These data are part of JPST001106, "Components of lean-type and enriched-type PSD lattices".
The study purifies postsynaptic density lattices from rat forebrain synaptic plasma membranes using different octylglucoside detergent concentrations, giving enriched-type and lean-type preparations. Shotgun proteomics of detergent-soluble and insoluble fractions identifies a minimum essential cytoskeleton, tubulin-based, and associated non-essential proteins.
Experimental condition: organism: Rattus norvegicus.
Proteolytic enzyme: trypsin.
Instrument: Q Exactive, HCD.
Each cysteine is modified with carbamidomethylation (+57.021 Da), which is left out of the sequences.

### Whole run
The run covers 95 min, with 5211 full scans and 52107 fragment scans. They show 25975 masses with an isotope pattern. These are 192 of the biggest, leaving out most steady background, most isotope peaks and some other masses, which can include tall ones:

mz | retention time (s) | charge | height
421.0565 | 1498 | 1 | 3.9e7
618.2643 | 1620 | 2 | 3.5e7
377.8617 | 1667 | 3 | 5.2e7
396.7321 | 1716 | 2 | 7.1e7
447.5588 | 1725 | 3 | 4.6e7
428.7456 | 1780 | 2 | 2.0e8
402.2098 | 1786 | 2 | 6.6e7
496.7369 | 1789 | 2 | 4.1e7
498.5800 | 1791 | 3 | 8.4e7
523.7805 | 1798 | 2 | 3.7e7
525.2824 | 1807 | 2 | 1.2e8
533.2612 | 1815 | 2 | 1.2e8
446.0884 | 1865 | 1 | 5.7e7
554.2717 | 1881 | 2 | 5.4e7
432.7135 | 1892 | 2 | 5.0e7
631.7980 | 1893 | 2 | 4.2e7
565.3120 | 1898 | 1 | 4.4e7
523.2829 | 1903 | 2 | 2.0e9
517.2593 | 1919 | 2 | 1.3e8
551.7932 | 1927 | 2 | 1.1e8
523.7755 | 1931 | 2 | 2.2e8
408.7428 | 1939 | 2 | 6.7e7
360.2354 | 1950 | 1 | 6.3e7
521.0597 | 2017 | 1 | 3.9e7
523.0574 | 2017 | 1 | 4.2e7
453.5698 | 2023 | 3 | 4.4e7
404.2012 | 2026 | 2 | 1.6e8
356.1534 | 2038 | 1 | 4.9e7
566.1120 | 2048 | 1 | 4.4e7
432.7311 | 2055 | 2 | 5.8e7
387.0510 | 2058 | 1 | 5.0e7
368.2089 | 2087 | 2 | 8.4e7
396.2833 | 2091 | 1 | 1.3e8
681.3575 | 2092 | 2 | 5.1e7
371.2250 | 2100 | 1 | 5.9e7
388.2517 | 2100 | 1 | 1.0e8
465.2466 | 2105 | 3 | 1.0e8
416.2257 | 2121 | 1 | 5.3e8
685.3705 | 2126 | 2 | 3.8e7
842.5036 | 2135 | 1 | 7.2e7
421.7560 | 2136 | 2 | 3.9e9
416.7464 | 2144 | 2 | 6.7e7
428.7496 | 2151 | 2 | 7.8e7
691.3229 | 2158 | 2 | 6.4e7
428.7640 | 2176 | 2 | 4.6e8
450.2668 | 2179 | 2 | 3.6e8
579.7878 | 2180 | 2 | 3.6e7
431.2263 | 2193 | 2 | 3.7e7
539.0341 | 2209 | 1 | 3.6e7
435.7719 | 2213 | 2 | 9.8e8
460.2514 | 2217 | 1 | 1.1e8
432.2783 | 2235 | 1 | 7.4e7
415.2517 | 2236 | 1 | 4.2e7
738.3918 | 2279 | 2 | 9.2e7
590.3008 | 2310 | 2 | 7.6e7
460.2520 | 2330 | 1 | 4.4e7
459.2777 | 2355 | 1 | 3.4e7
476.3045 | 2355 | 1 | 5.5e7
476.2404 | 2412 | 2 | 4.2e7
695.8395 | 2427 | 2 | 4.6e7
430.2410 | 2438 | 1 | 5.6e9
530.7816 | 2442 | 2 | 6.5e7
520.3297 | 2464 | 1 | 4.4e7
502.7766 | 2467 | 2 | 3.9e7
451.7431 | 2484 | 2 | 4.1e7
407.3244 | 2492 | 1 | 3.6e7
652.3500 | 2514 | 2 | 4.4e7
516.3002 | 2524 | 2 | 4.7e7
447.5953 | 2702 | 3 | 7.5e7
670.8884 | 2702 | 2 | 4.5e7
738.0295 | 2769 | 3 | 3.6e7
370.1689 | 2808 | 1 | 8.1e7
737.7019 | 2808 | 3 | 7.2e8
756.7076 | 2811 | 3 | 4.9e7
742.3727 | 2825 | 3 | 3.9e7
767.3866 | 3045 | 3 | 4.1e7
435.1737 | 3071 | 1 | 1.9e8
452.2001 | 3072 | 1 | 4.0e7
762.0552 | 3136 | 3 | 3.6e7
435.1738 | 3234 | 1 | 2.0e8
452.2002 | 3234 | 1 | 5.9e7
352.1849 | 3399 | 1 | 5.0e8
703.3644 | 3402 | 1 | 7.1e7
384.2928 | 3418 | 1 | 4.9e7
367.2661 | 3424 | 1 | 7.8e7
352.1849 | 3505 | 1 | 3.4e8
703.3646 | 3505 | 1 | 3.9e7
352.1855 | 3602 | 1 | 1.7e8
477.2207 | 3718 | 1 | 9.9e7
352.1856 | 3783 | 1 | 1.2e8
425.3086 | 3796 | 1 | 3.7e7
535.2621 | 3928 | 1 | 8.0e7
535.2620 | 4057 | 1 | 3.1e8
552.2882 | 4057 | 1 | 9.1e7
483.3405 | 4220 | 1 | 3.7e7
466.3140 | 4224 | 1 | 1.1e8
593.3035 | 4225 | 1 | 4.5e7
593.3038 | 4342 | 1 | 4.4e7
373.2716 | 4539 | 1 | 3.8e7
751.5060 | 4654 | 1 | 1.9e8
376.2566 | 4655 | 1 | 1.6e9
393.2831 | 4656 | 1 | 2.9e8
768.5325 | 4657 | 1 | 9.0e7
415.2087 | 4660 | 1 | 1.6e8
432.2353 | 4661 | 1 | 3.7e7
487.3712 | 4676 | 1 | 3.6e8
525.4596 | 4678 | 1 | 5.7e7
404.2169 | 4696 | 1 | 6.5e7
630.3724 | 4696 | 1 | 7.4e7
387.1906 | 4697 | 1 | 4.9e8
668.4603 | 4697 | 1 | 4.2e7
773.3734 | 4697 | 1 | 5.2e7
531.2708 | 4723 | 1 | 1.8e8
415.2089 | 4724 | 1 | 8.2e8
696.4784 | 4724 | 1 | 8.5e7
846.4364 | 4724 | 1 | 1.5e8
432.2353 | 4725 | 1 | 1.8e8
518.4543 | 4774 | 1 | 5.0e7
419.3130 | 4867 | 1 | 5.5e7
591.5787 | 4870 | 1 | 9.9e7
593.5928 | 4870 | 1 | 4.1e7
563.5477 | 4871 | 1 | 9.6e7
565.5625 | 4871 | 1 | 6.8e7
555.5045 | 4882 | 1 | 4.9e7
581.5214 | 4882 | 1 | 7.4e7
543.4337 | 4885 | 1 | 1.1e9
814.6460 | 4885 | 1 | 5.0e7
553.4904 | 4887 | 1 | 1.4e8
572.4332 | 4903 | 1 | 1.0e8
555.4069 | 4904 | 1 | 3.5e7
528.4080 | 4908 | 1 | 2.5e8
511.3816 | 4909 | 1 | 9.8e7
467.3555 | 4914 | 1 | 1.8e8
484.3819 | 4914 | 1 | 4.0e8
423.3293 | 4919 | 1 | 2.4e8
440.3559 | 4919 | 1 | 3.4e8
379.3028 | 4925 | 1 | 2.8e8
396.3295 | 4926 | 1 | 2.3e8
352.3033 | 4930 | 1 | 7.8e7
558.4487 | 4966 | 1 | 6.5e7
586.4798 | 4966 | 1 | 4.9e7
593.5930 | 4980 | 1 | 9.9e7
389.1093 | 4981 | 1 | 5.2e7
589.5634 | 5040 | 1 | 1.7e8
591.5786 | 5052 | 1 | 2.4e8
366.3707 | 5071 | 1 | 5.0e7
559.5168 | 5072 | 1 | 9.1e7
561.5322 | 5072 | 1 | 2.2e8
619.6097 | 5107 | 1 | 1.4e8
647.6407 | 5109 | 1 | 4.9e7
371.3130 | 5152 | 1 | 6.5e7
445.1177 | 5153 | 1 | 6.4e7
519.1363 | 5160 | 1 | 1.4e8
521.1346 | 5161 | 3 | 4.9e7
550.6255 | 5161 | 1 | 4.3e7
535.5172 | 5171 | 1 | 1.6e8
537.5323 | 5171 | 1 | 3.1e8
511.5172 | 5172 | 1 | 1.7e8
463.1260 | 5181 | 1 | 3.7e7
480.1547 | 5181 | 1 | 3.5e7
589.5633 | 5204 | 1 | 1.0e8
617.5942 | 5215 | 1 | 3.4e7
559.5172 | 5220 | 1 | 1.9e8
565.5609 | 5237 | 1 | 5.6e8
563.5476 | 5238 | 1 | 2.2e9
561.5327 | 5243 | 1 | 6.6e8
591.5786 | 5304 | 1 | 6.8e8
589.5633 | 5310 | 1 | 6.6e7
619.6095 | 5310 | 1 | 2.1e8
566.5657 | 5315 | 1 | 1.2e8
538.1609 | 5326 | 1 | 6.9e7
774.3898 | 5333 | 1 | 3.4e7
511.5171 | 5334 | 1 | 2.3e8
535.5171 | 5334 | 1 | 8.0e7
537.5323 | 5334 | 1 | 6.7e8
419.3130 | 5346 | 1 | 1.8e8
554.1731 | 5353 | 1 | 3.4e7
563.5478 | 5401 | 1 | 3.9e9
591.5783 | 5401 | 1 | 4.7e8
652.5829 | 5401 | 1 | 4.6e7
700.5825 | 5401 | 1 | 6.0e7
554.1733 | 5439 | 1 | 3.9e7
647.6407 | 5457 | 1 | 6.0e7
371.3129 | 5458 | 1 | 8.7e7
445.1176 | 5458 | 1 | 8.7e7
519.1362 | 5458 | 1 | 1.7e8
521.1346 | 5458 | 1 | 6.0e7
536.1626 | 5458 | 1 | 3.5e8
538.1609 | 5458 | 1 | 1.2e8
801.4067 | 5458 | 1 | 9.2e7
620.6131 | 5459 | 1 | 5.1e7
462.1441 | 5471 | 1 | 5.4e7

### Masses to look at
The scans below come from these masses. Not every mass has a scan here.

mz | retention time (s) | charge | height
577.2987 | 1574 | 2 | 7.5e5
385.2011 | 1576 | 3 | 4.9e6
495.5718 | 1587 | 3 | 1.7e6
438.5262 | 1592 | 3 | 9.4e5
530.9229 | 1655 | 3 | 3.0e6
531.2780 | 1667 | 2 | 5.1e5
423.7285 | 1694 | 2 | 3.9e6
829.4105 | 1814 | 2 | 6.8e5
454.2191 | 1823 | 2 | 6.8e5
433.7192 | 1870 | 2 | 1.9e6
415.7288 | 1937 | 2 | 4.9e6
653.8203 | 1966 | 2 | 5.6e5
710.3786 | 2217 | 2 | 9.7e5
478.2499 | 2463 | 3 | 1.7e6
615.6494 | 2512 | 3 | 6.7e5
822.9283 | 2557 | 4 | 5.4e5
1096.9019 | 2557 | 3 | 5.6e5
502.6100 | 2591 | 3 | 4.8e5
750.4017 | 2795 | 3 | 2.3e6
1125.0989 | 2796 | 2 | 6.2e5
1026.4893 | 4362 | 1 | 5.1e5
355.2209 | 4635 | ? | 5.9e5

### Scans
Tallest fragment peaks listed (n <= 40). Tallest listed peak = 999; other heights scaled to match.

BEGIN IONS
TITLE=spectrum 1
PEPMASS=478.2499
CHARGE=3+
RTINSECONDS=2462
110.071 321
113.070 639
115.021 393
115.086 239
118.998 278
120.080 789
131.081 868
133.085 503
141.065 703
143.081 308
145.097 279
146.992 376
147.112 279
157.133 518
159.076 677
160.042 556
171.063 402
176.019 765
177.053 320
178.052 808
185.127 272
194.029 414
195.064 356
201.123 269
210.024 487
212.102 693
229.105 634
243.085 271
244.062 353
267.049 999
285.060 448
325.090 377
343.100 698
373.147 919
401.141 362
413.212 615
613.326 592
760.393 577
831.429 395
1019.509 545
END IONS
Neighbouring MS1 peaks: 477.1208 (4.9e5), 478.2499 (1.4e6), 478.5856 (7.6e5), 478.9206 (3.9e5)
Assigned peaks:
131.081 → a2
120.080 → Imm-F
141.065 → b2-H2O
212.102 → b3-H2O
159.076 → b2
413.212 → y3
613.326 → y5
760.393 → y6
1019.509 → y9
831.429 → y7
110.071 → Imm-H
147.112 → y1
Interpretation: GTAALSTAFSLHEK (very high, 99%)

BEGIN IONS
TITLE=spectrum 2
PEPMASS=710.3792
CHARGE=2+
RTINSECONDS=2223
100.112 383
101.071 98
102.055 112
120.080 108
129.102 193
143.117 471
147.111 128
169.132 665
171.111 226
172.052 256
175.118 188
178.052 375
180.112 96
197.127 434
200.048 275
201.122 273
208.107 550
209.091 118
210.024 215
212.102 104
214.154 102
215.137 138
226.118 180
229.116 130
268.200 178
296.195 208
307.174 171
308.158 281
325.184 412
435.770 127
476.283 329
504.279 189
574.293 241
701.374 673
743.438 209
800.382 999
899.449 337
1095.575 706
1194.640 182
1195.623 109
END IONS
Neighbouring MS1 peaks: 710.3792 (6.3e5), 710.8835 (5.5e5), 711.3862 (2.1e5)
Assigned peaks:
800.382 → y8
1095.575 → y11
701.374 → precursor-H2O^2+
169.132 → PV-CO internal
208.107 → b2-H2O
197.127 → PV internal
325.184 → b3
899.449 → y9
308.158 → b3-NH3
574.293 → y6
296.195 → VPV internal
504.279 → b5-NH3
175.118 → y1
1194.640 → y12
226.118 → b2
307.174 → b3-H2O
209.091 → b2-NH3
102.055 → Imm-E
101.071 → a1
Interpretation: QPVPVVPEGPASSR (high, 90%)

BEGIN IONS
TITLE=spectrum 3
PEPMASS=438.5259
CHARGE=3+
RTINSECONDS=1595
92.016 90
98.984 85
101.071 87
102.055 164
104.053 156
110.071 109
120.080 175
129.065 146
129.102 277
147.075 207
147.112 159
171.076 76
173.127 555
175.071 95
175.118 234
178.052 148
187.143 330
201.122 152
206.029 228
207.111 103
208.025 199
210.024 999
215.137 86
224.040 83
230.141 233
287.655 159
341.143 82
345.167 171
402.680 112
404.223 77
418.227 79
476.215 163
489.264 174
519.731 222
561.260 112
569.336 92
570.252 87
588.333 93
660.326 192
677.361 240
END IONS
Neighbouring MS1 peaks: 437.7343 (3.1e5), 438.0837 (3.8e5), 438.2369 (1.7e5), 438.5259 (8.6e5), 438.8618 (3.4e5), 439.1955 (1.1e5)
Assigned peaks:
175.118 → y1
230.141 → y4^2+
519.731 → y9^2+
147.075 → a2
120.080 → Imm-F
345.167 → y6^2+
476.215 → y8^2+
287.655 → y5^2+
402.680 → y7^2+
175.071 → b2
570.252 → y10^2+
Interpretation: SSTSFDDDAGRR (very high, 99%)

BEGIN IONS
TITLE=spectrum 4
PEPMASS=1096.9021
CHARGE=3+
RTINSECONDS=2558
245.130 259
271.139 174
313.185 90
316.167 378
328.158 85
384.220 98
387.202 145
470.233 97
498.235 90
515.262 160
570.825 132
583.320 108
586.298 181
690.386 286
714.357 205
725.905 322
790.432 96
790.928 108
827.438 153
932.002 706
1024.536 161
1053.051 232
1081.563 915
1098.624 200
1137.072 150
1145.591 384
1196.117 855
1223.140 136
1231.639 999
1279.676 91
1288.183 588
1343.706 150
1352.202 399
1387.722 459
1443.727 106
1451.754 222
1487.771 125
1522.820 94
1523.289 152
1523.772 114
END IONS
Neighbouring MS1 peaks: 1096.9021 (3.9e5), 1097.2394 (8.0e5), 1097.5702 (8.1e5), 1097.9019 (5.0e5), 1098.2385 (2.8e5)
Assigned peaks:
1231.639 → y25^2+
1081.563 → y22^2+
1196.117 → y24^2+
932.002 → y18^2+
1288.183 → y26^2+
1387.722 → y28^2+
1352.202 → y27^2+
1145.591 → y23^2+
316.167 → b3
725.905 → y14^2+
690.386 → y13^2+
245.130 → b2
1053.051 → y21^2+
1451.754 → y29^2+
714.357 → b7
586.298 → b6
271.139 → AAQ internal
1024.536 → y20^2+
515.262 → b5
827.438 → b8
1137.072 → y23-NH3^2+
387.202 → b4
570.825 → y10^2+
384.220 → LAAQ internal
790.432 → y7
313.185 → AQL internal
498.235 → b5-NH3
328.158 → QAQ internal
Interpretation: MLAAQAQLATQGGGQPSVEAPAAPRPTATQLTR (very high, 99%)

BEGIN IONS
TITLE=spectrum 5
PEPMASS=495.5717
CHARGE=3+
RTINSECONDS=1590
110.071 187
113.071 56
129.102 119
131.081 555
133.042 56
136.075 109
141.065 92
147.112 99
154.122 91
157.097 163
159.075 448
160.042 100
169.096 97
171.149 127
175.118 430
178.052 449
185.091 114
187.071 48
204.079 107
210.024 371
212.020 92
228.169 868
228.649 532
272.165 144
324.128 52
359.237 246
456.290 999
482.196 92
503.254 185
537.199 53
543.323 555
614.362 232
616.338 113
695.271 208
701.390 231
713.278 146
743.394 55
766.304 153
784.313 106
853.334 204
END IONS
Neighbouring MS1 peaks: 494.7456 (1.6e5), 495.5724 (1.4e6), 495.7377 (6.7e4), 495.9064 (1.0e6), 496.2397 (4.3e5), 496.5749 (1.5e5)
Assigned peaks:
456.290 → y4
131.081 → a2
543.323 → y5
228.649 → y4^2+
159.075 → b2
175.118 → y1
359.237 → y3
614.362 → y6
701.390 → y7
695.271 → b8-H2O
853.334 → b10-H2O
110.071 → Imm-H
157.097 → SP-CO internal
766.304 → b9-H2O
713.278 → b8
272.165 → y5^2+
185.091 → SP internal
784.313 → b9
169.096 → PA internal
482.196 → b5
141.065 → b2-H2O
324.128 → ADH internal
187.071 → AD internal
Interpretation: SAADHSGSASASPALR (very high, 99%)

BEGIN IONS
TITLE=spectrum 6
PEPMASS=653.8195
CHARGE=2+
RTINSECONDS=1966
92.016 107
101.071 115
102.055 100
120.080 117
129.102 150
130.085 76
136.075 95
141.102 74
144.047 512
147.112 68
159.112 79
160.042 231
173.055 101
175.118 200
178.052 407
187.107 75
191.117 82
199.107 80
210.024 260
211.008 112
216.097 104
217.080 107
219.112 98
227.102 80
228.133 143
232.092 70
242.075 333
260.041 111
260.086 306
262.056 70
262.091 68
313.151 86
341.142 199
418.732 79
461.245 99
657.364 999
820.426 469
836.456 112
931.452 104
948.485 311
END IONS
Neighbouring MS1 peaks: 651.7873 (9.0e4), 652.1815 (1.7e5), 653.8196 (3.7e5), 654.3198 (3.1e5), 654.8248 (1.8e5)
Assigned peaks:
657.364 → y6
820.426 → y7
242.075 → b3-H2O
948.485 → y8
260.086 → b3
175.118 → y1
341.142 → b4-H2O
228.133 → VQ internal
101.071 → Imm-Q
931.452 → y8-NH3
216.097 → SQ internal
173.055 → b2
461.245 → y4
136.075 → Imm-Y
159.112 → SV-CO internal
187.107 → SV internal
232.092 → a3
Interpretation: DGSVQYPVSQAR (very high, 99%)

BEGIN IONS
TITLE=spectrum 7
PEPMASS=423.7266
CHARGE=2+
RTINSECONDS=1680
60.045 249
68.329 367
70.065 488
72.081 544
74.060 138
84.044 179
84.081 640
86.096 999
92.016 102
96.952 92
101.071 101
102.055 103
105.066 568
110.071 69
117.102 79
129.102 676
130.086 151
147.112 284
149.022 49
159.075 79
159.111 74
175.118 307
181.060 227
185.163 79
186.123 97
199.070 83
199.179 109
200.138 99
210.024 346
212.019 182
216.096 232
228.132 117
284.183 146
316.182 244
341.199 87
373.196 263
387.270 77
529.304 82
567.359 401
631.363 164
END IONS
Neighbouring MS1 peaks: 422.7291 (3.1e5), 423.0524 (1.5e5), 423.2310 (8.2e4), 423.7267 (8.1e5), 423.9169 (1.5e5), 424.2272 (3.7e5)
Assigned peaks:
86.096 → Imm-L/I
72.081 → Imm-V
70.065 → Imm-P
567.359 → y5-CH4SO
175.118 → y1
60.045 → a1
316.182 → y5^2+
216.096 → b2
84.044 → Imm-Q-NH3
284.183 → y5-CH4SO^2+
101.071 → Imm-Q
199.070 → b2-NH3
387.270 → y3
Interpretation: SQPM[+15.9949]VLR (high, 85%) or other (very low, 15%)

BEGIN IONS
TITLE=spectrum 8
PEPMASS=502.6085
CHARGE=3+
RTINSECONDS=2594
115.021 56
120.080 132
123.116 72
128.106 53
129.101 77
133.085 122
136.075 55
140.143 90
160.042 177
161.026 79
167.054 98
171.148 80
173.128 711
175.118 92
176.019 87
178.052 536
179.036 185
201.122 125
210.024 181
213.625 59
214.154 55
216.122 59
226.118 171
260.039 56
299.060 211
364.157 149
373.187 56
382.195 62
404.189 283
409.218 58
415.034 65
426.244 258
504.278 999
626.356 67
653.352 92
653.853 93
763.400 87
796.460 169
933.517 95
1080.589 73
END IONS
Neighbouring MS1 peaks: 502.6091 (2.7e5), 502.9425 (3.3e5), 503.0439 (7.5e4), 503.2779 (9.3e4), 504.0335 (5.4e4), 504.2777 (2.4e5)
Assigned peaks:
173.128 → a2
426.244 → y4
796.460 → y8
120.080 → Imm-F
201.122 → b2
933.517 → y9
653.853 → y12^2+ 13C
175.118 → y1
653.352 → y12^2+
626.356 → y6
213.625 → y4^2+
409.218 → y4-NH3
373.187 → PQF internal
Interpretation: TVPQFHGLTVPGPR (high, 90%)

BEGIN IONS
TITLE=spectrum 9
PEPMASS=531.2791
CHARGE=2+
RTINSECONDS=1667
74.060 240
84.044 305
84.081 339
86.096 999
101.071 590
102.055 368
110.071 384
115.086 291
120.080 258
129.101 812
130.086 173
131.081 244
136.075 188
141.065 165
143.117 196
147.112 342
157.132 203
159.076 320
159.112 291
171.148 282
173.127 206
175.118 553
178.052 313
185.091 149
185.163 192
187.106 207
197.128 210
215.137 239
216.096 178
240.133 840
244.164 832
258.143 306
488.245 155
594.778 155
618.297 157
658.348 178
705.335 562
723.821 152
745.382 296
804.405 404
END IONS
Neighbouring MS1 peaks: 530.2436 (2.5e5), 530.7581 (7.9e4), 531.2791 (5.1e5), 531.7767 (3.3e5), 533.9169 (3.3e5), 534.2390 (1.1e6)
Assigned peaks:
240.133 → b3-H2O
244.164 → y2
129.101 → y1-H2O
705.335 → y7
804.405 → y8
147.112 → y1
84.081 → Imm-K-NH3
159.076 → b2
258.143 → b3
131.081 → a2
74.060 → Imm-T
130.086 → y1-NH3
141.065 → b2-H2O
Interpretation: ASVVSTDGTPK (high, 90%)

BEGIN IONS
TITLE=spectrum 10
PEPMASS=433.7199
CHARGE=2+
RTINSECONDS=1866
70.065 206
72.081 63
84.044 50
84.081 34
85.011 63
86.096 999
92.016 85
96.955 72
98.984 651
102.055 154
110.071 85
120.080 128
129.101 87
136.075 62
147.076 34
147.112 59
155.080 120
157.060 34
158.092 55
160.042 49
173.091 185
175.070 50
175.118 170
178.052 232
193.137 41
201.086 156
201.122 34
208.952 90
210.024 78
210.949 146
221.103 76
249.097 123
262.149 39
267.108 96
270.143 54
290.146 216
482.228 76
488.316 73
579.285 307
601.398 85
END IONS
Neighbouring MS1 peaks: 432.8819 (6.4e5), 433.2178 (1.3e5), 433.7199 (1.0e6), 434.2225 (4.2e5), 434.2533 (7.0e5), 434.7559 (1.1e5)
Assigned peaks:
86.096 → Imm-L/I
579.285 → y5
290.146 → y5^2+
70.065 → Imm-P
175.118 → y1
155.080 → PG internal
482.228 → y4
136.075 → Imm-Y
158.092 → y1-NH3
270.143 → b3-H2O
175.070 → b2
262.149 → y2
157.060 → b2-H2O
201.122 → SI internal
147.076 → a2
Interpretation: SSIPGYSR (very high, 98%)

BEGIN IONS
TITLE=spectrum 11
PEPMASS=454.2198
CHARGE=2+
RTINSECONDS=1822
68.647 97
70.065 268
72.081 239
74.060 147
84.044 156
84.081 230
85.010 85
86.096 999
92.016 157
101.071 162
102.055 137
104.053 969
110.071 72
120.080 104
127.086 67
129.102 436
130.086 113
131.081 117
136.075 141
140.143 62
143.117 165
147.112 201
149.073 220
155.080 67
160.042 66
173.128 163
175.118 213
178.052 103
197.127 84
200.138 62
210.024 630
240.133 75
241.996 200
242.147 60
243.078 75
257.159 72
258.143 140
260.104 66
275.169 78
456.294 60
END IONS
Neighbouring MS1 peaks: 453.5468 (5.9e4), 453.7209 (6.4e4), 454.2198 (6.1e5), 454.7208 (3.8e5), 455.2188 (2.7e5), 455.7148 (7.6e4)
Assigned peaks:
86.096 → Imm-L/I
104.053 → Imm-M
129.102 → y1-H2O
84.081 → Imm-K-NH3
147.112 → y1
101.071 → Imm-Q
84.044 → Imm-E-H2O
258.143 → y2-NH3
102.055 → Imm-E
130.086 → y1-NH3
275.169 → y2
243.078 → b2-NH3
257.159 → y2-H2O
260.104 → b2
Interpretation: MQEMLQK (high, 85%) or other (very low, 15%)

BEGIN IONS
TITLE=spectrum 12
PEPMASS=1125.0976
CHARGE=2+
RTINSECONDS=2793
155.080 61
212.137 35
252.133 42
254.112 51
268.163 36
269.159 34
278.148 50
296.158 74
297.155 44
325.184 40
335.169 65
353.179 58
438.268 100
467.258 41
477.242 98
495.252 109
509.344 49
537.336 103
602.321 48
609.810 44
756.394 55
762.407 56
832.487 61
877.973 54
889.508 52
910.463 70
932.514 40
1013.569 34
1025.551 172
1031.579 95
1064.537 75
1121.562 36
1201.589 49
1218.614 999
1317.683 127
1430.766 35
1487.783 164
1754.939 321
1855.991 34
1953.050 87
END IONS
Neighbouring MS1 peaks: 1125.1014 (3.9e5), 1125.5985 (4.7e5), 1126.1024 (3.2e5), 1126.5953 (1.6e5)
Assigned peaks:
1218.614 → y14
1754.939 → y20
1025.551 → y23^2+
1487.783 → y17
1317.683 → y15
495.252 → b6
537.336 → PGLGLV internal
438.268 → PGLGL internal
477.242 → b6-H2O
1031.579 → b12
1953.050 → y22
1064.537 → y12
296.158 → PPT internal
910.463 → y10
155.080 → GP internal
353.179 → GPPT internal
762.407 → b9
756.394 → y8
877.973 → y20^2+
278.148 → PPT-H2O internal
1201.589 → y14-NH3
602.321 → y6
609.810 → y14^2+
297.155 → b4
252.133 → GPP internal
467.258 → a6
932.514 → b11
325.184 → PGLG internal
1121.562 → y13
268.163 → PGL internal
1430.766 → y16
269.159 → a4
1013.569 → b12-H2O
1855.991 → y21
Interpretation: AAGPPTPGLGLVPGPGPGPGPGSVSR (very high, 99%)

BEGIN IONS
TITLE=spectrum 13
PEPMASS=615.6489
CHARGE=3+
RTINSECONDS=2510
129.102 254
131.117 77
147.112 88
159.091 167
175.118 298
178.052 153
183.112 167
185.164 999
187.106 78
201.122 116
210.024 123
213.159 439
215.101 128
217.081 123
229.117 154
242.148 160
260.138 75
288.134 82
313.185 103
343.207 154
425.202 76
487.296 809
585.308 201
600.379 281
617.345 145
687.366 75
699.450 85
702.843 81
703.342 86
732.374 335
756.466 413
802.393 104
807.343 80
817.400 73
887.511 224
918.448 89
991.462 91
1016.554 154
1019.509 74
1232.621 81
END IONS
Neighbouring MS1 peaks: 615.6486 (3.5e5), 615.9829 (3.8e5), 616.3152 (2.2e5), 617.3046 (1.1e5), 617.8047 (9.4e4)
Assigned peaks:
185.164 → a2
487.296 → y4
213.159 → b2
756.466 → y7
175.118 → y1
600.379 → y5
887.511 → y8
229.117 → LD internal
1016.554 → y9
217.081 → SE internal
201.122 → LD-CO internal
313.185 → PSK internal
703.342 → y13^2+ 13C
699.450 → y6
288.134 → MGV internal
1232.621 → y11
702.843 → y13^2+
Interpretation: VILDGDSEEMGVIPSKR (very high, 99%)

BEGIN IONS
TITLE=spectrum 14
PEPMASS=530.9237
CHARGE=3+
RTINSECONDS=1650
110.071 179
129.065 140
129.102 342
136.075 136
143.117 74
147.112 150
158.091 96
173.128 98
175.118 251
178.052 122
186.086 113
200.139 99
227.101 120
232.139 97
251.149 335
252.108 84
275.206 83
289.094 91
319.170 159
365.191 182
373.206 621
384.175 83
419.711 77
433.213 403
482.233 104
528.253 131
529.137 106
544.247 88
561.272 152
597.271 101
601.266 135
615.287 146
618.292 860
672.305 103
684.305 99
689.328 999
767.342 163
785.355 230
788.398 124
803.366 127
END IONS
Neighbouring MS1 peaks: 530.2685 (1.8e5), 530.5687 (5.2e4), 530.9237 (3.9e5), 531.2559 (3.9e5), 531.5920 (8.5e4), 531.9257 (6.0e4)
Assigned peaks:
689.328 → y7
618.292 → y6
433.213 → y4
251.149 → b2
175.118 → y1
785.355 → b7-H2O
365.191 → b3
110.071 → Imm-H
319.170 → y3
561.272 → y5
615.287 → b5
129.065 → AG internal
136.075 → Imm-Y
601.266 → y6-NH3
528.253 → b4
803.366 → b7
788.398 → y8
186.086 → GQ internal
672.305 → y7-NH3
597.271 → b5-H2O
684.305 → b6-H2O
232.139 → y2
158.091 → y1-NH3
544.247 → y5-NH3
252.108 → HN internal
Interpretation: LHNYSSTVAGQNSGR (very high, 99%)

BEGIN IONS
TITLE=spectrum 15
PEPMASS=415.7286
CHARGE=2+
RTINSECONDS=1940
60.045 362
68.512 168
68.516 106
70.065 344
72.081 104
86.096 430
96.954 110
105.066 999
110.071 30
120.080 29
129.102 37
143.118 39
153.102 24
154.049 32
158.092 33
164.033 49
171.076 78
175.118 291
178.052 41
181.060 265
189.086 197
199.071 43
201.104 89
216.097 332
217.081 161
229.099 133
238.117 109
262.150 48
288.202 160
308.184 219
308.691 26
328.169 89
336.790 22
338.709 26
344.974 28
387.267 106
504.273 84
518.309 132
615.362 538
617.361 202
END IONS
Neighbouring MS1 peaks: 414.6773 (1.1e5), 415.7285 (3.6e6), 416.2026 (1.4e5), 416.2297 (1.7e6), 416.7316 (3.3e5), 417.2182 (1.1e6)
Compared with scan 7, this peptide measures about 16.00 Da lighter. Shared peaks include that scan's b2, y1 and y3. Shifted by that mass, divided by the ion's charge: that scan's y5^2+ to 308.184.
Assigned peaks:
615.362 → y5
86.096 → Imm-L/I
60.045 → a1
70.065 → Imm-P
216.097 → b2
175.118 → y1
308.184 → y5^2+
288.202 → y2
229.099 → PM internal
518.309 → y4
387.267 → y3
72.081 → Imm-V
328.169 → PMV internal
201.104 → PM-CO internal
199.071 → b2-NH3
158.092 → y1-NH3
Interpretation: SQPMVLR (very high, 99%)

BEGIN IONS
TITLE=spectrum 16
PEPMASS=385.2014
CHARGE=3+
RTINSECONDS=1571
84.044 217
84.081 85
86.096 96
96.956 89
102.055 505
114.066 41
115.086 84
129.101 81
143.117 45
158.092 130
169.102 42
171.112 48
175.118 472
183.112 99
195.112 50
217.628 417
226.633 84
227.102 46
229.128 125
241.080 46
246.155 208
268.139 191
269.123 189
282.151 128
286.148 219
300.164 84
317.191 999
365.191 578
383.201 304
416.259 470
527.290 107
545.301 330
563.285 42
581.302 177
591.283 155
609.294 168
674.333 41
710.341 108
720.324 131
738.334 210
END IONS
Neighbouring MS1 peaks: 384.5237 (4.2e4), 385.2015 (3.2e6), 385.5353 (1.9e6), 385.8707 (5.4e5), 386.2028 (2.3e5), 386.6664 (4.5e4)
Assigned peaks:
317.191 → y3
365.191 → b3-H2O
102.055 → a1
175.118 → y1
416.259 → y4
545.301 → y5
383.201 → b3
286.148 → b2
84.044 → Imm-E-H2O
738.334 → b6
246.155 → y2
268.139 → b2-H2O
269.123 → b2-NH3
581.302 → a5
609.294 → b5
591.283 → b5-H2O
720.324 → b6-H2O
158.092 → y1-NH3
229.128 → y2-NH3
710.341 → a6
527.290 → y5-H2O
300.164 → y3-NH3
195.112 → PP internal
171.112 → VA internal
227.102 → PE internal
143.117 → VA-CO internal
Interpretation: ERPPEEVAAR (high, 90%)

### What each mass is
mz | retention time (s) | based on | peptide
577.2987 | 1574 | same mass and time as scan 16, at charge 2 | ERPPEEVAAR
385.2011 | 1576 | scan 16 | ERPPEEVAAR
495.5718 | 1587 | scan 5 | SAADHSGSASASPALR
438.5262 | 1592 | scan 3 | SSTSFDDDAGRR
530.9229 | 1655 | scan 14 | LHNYSSTVAGQNSGR
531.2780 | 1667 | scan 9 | ASVVSTDGTPK
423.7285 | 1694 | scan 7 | SQPM[+15.9949]VLR
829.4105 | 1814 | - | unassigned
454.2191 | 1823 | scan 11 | MQEMLQK
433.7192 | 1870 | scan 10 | SSIPGYSR
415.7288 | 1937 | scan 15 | SQPMVLR
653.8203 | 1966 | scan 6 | DGSVQYPVSQAR
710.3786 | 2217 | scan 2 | QPVPVVPEGPASSR
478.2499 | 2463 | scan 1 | GTAALSTAFSLHEK
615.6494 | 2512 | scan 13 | VILDGDSEEMGVIPSKR
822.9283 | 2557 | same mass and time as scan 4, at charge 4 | MLAAQAQLATQGGGQPSVEAPAAPRPTATQLTR
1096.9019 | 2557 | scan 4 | MLAAQAQLATQGGGQPSVEAPAAPRPTATQLTR
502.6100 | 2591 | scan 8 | TVPQFHGLTVPGPR
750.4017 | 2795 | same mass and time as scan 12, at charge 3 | AAGPPTPGLGLVPGPGPGPGPGSVSR
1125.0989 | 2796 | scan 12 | AAGPPTPGLGLVPGPGPGPGPGSVSR
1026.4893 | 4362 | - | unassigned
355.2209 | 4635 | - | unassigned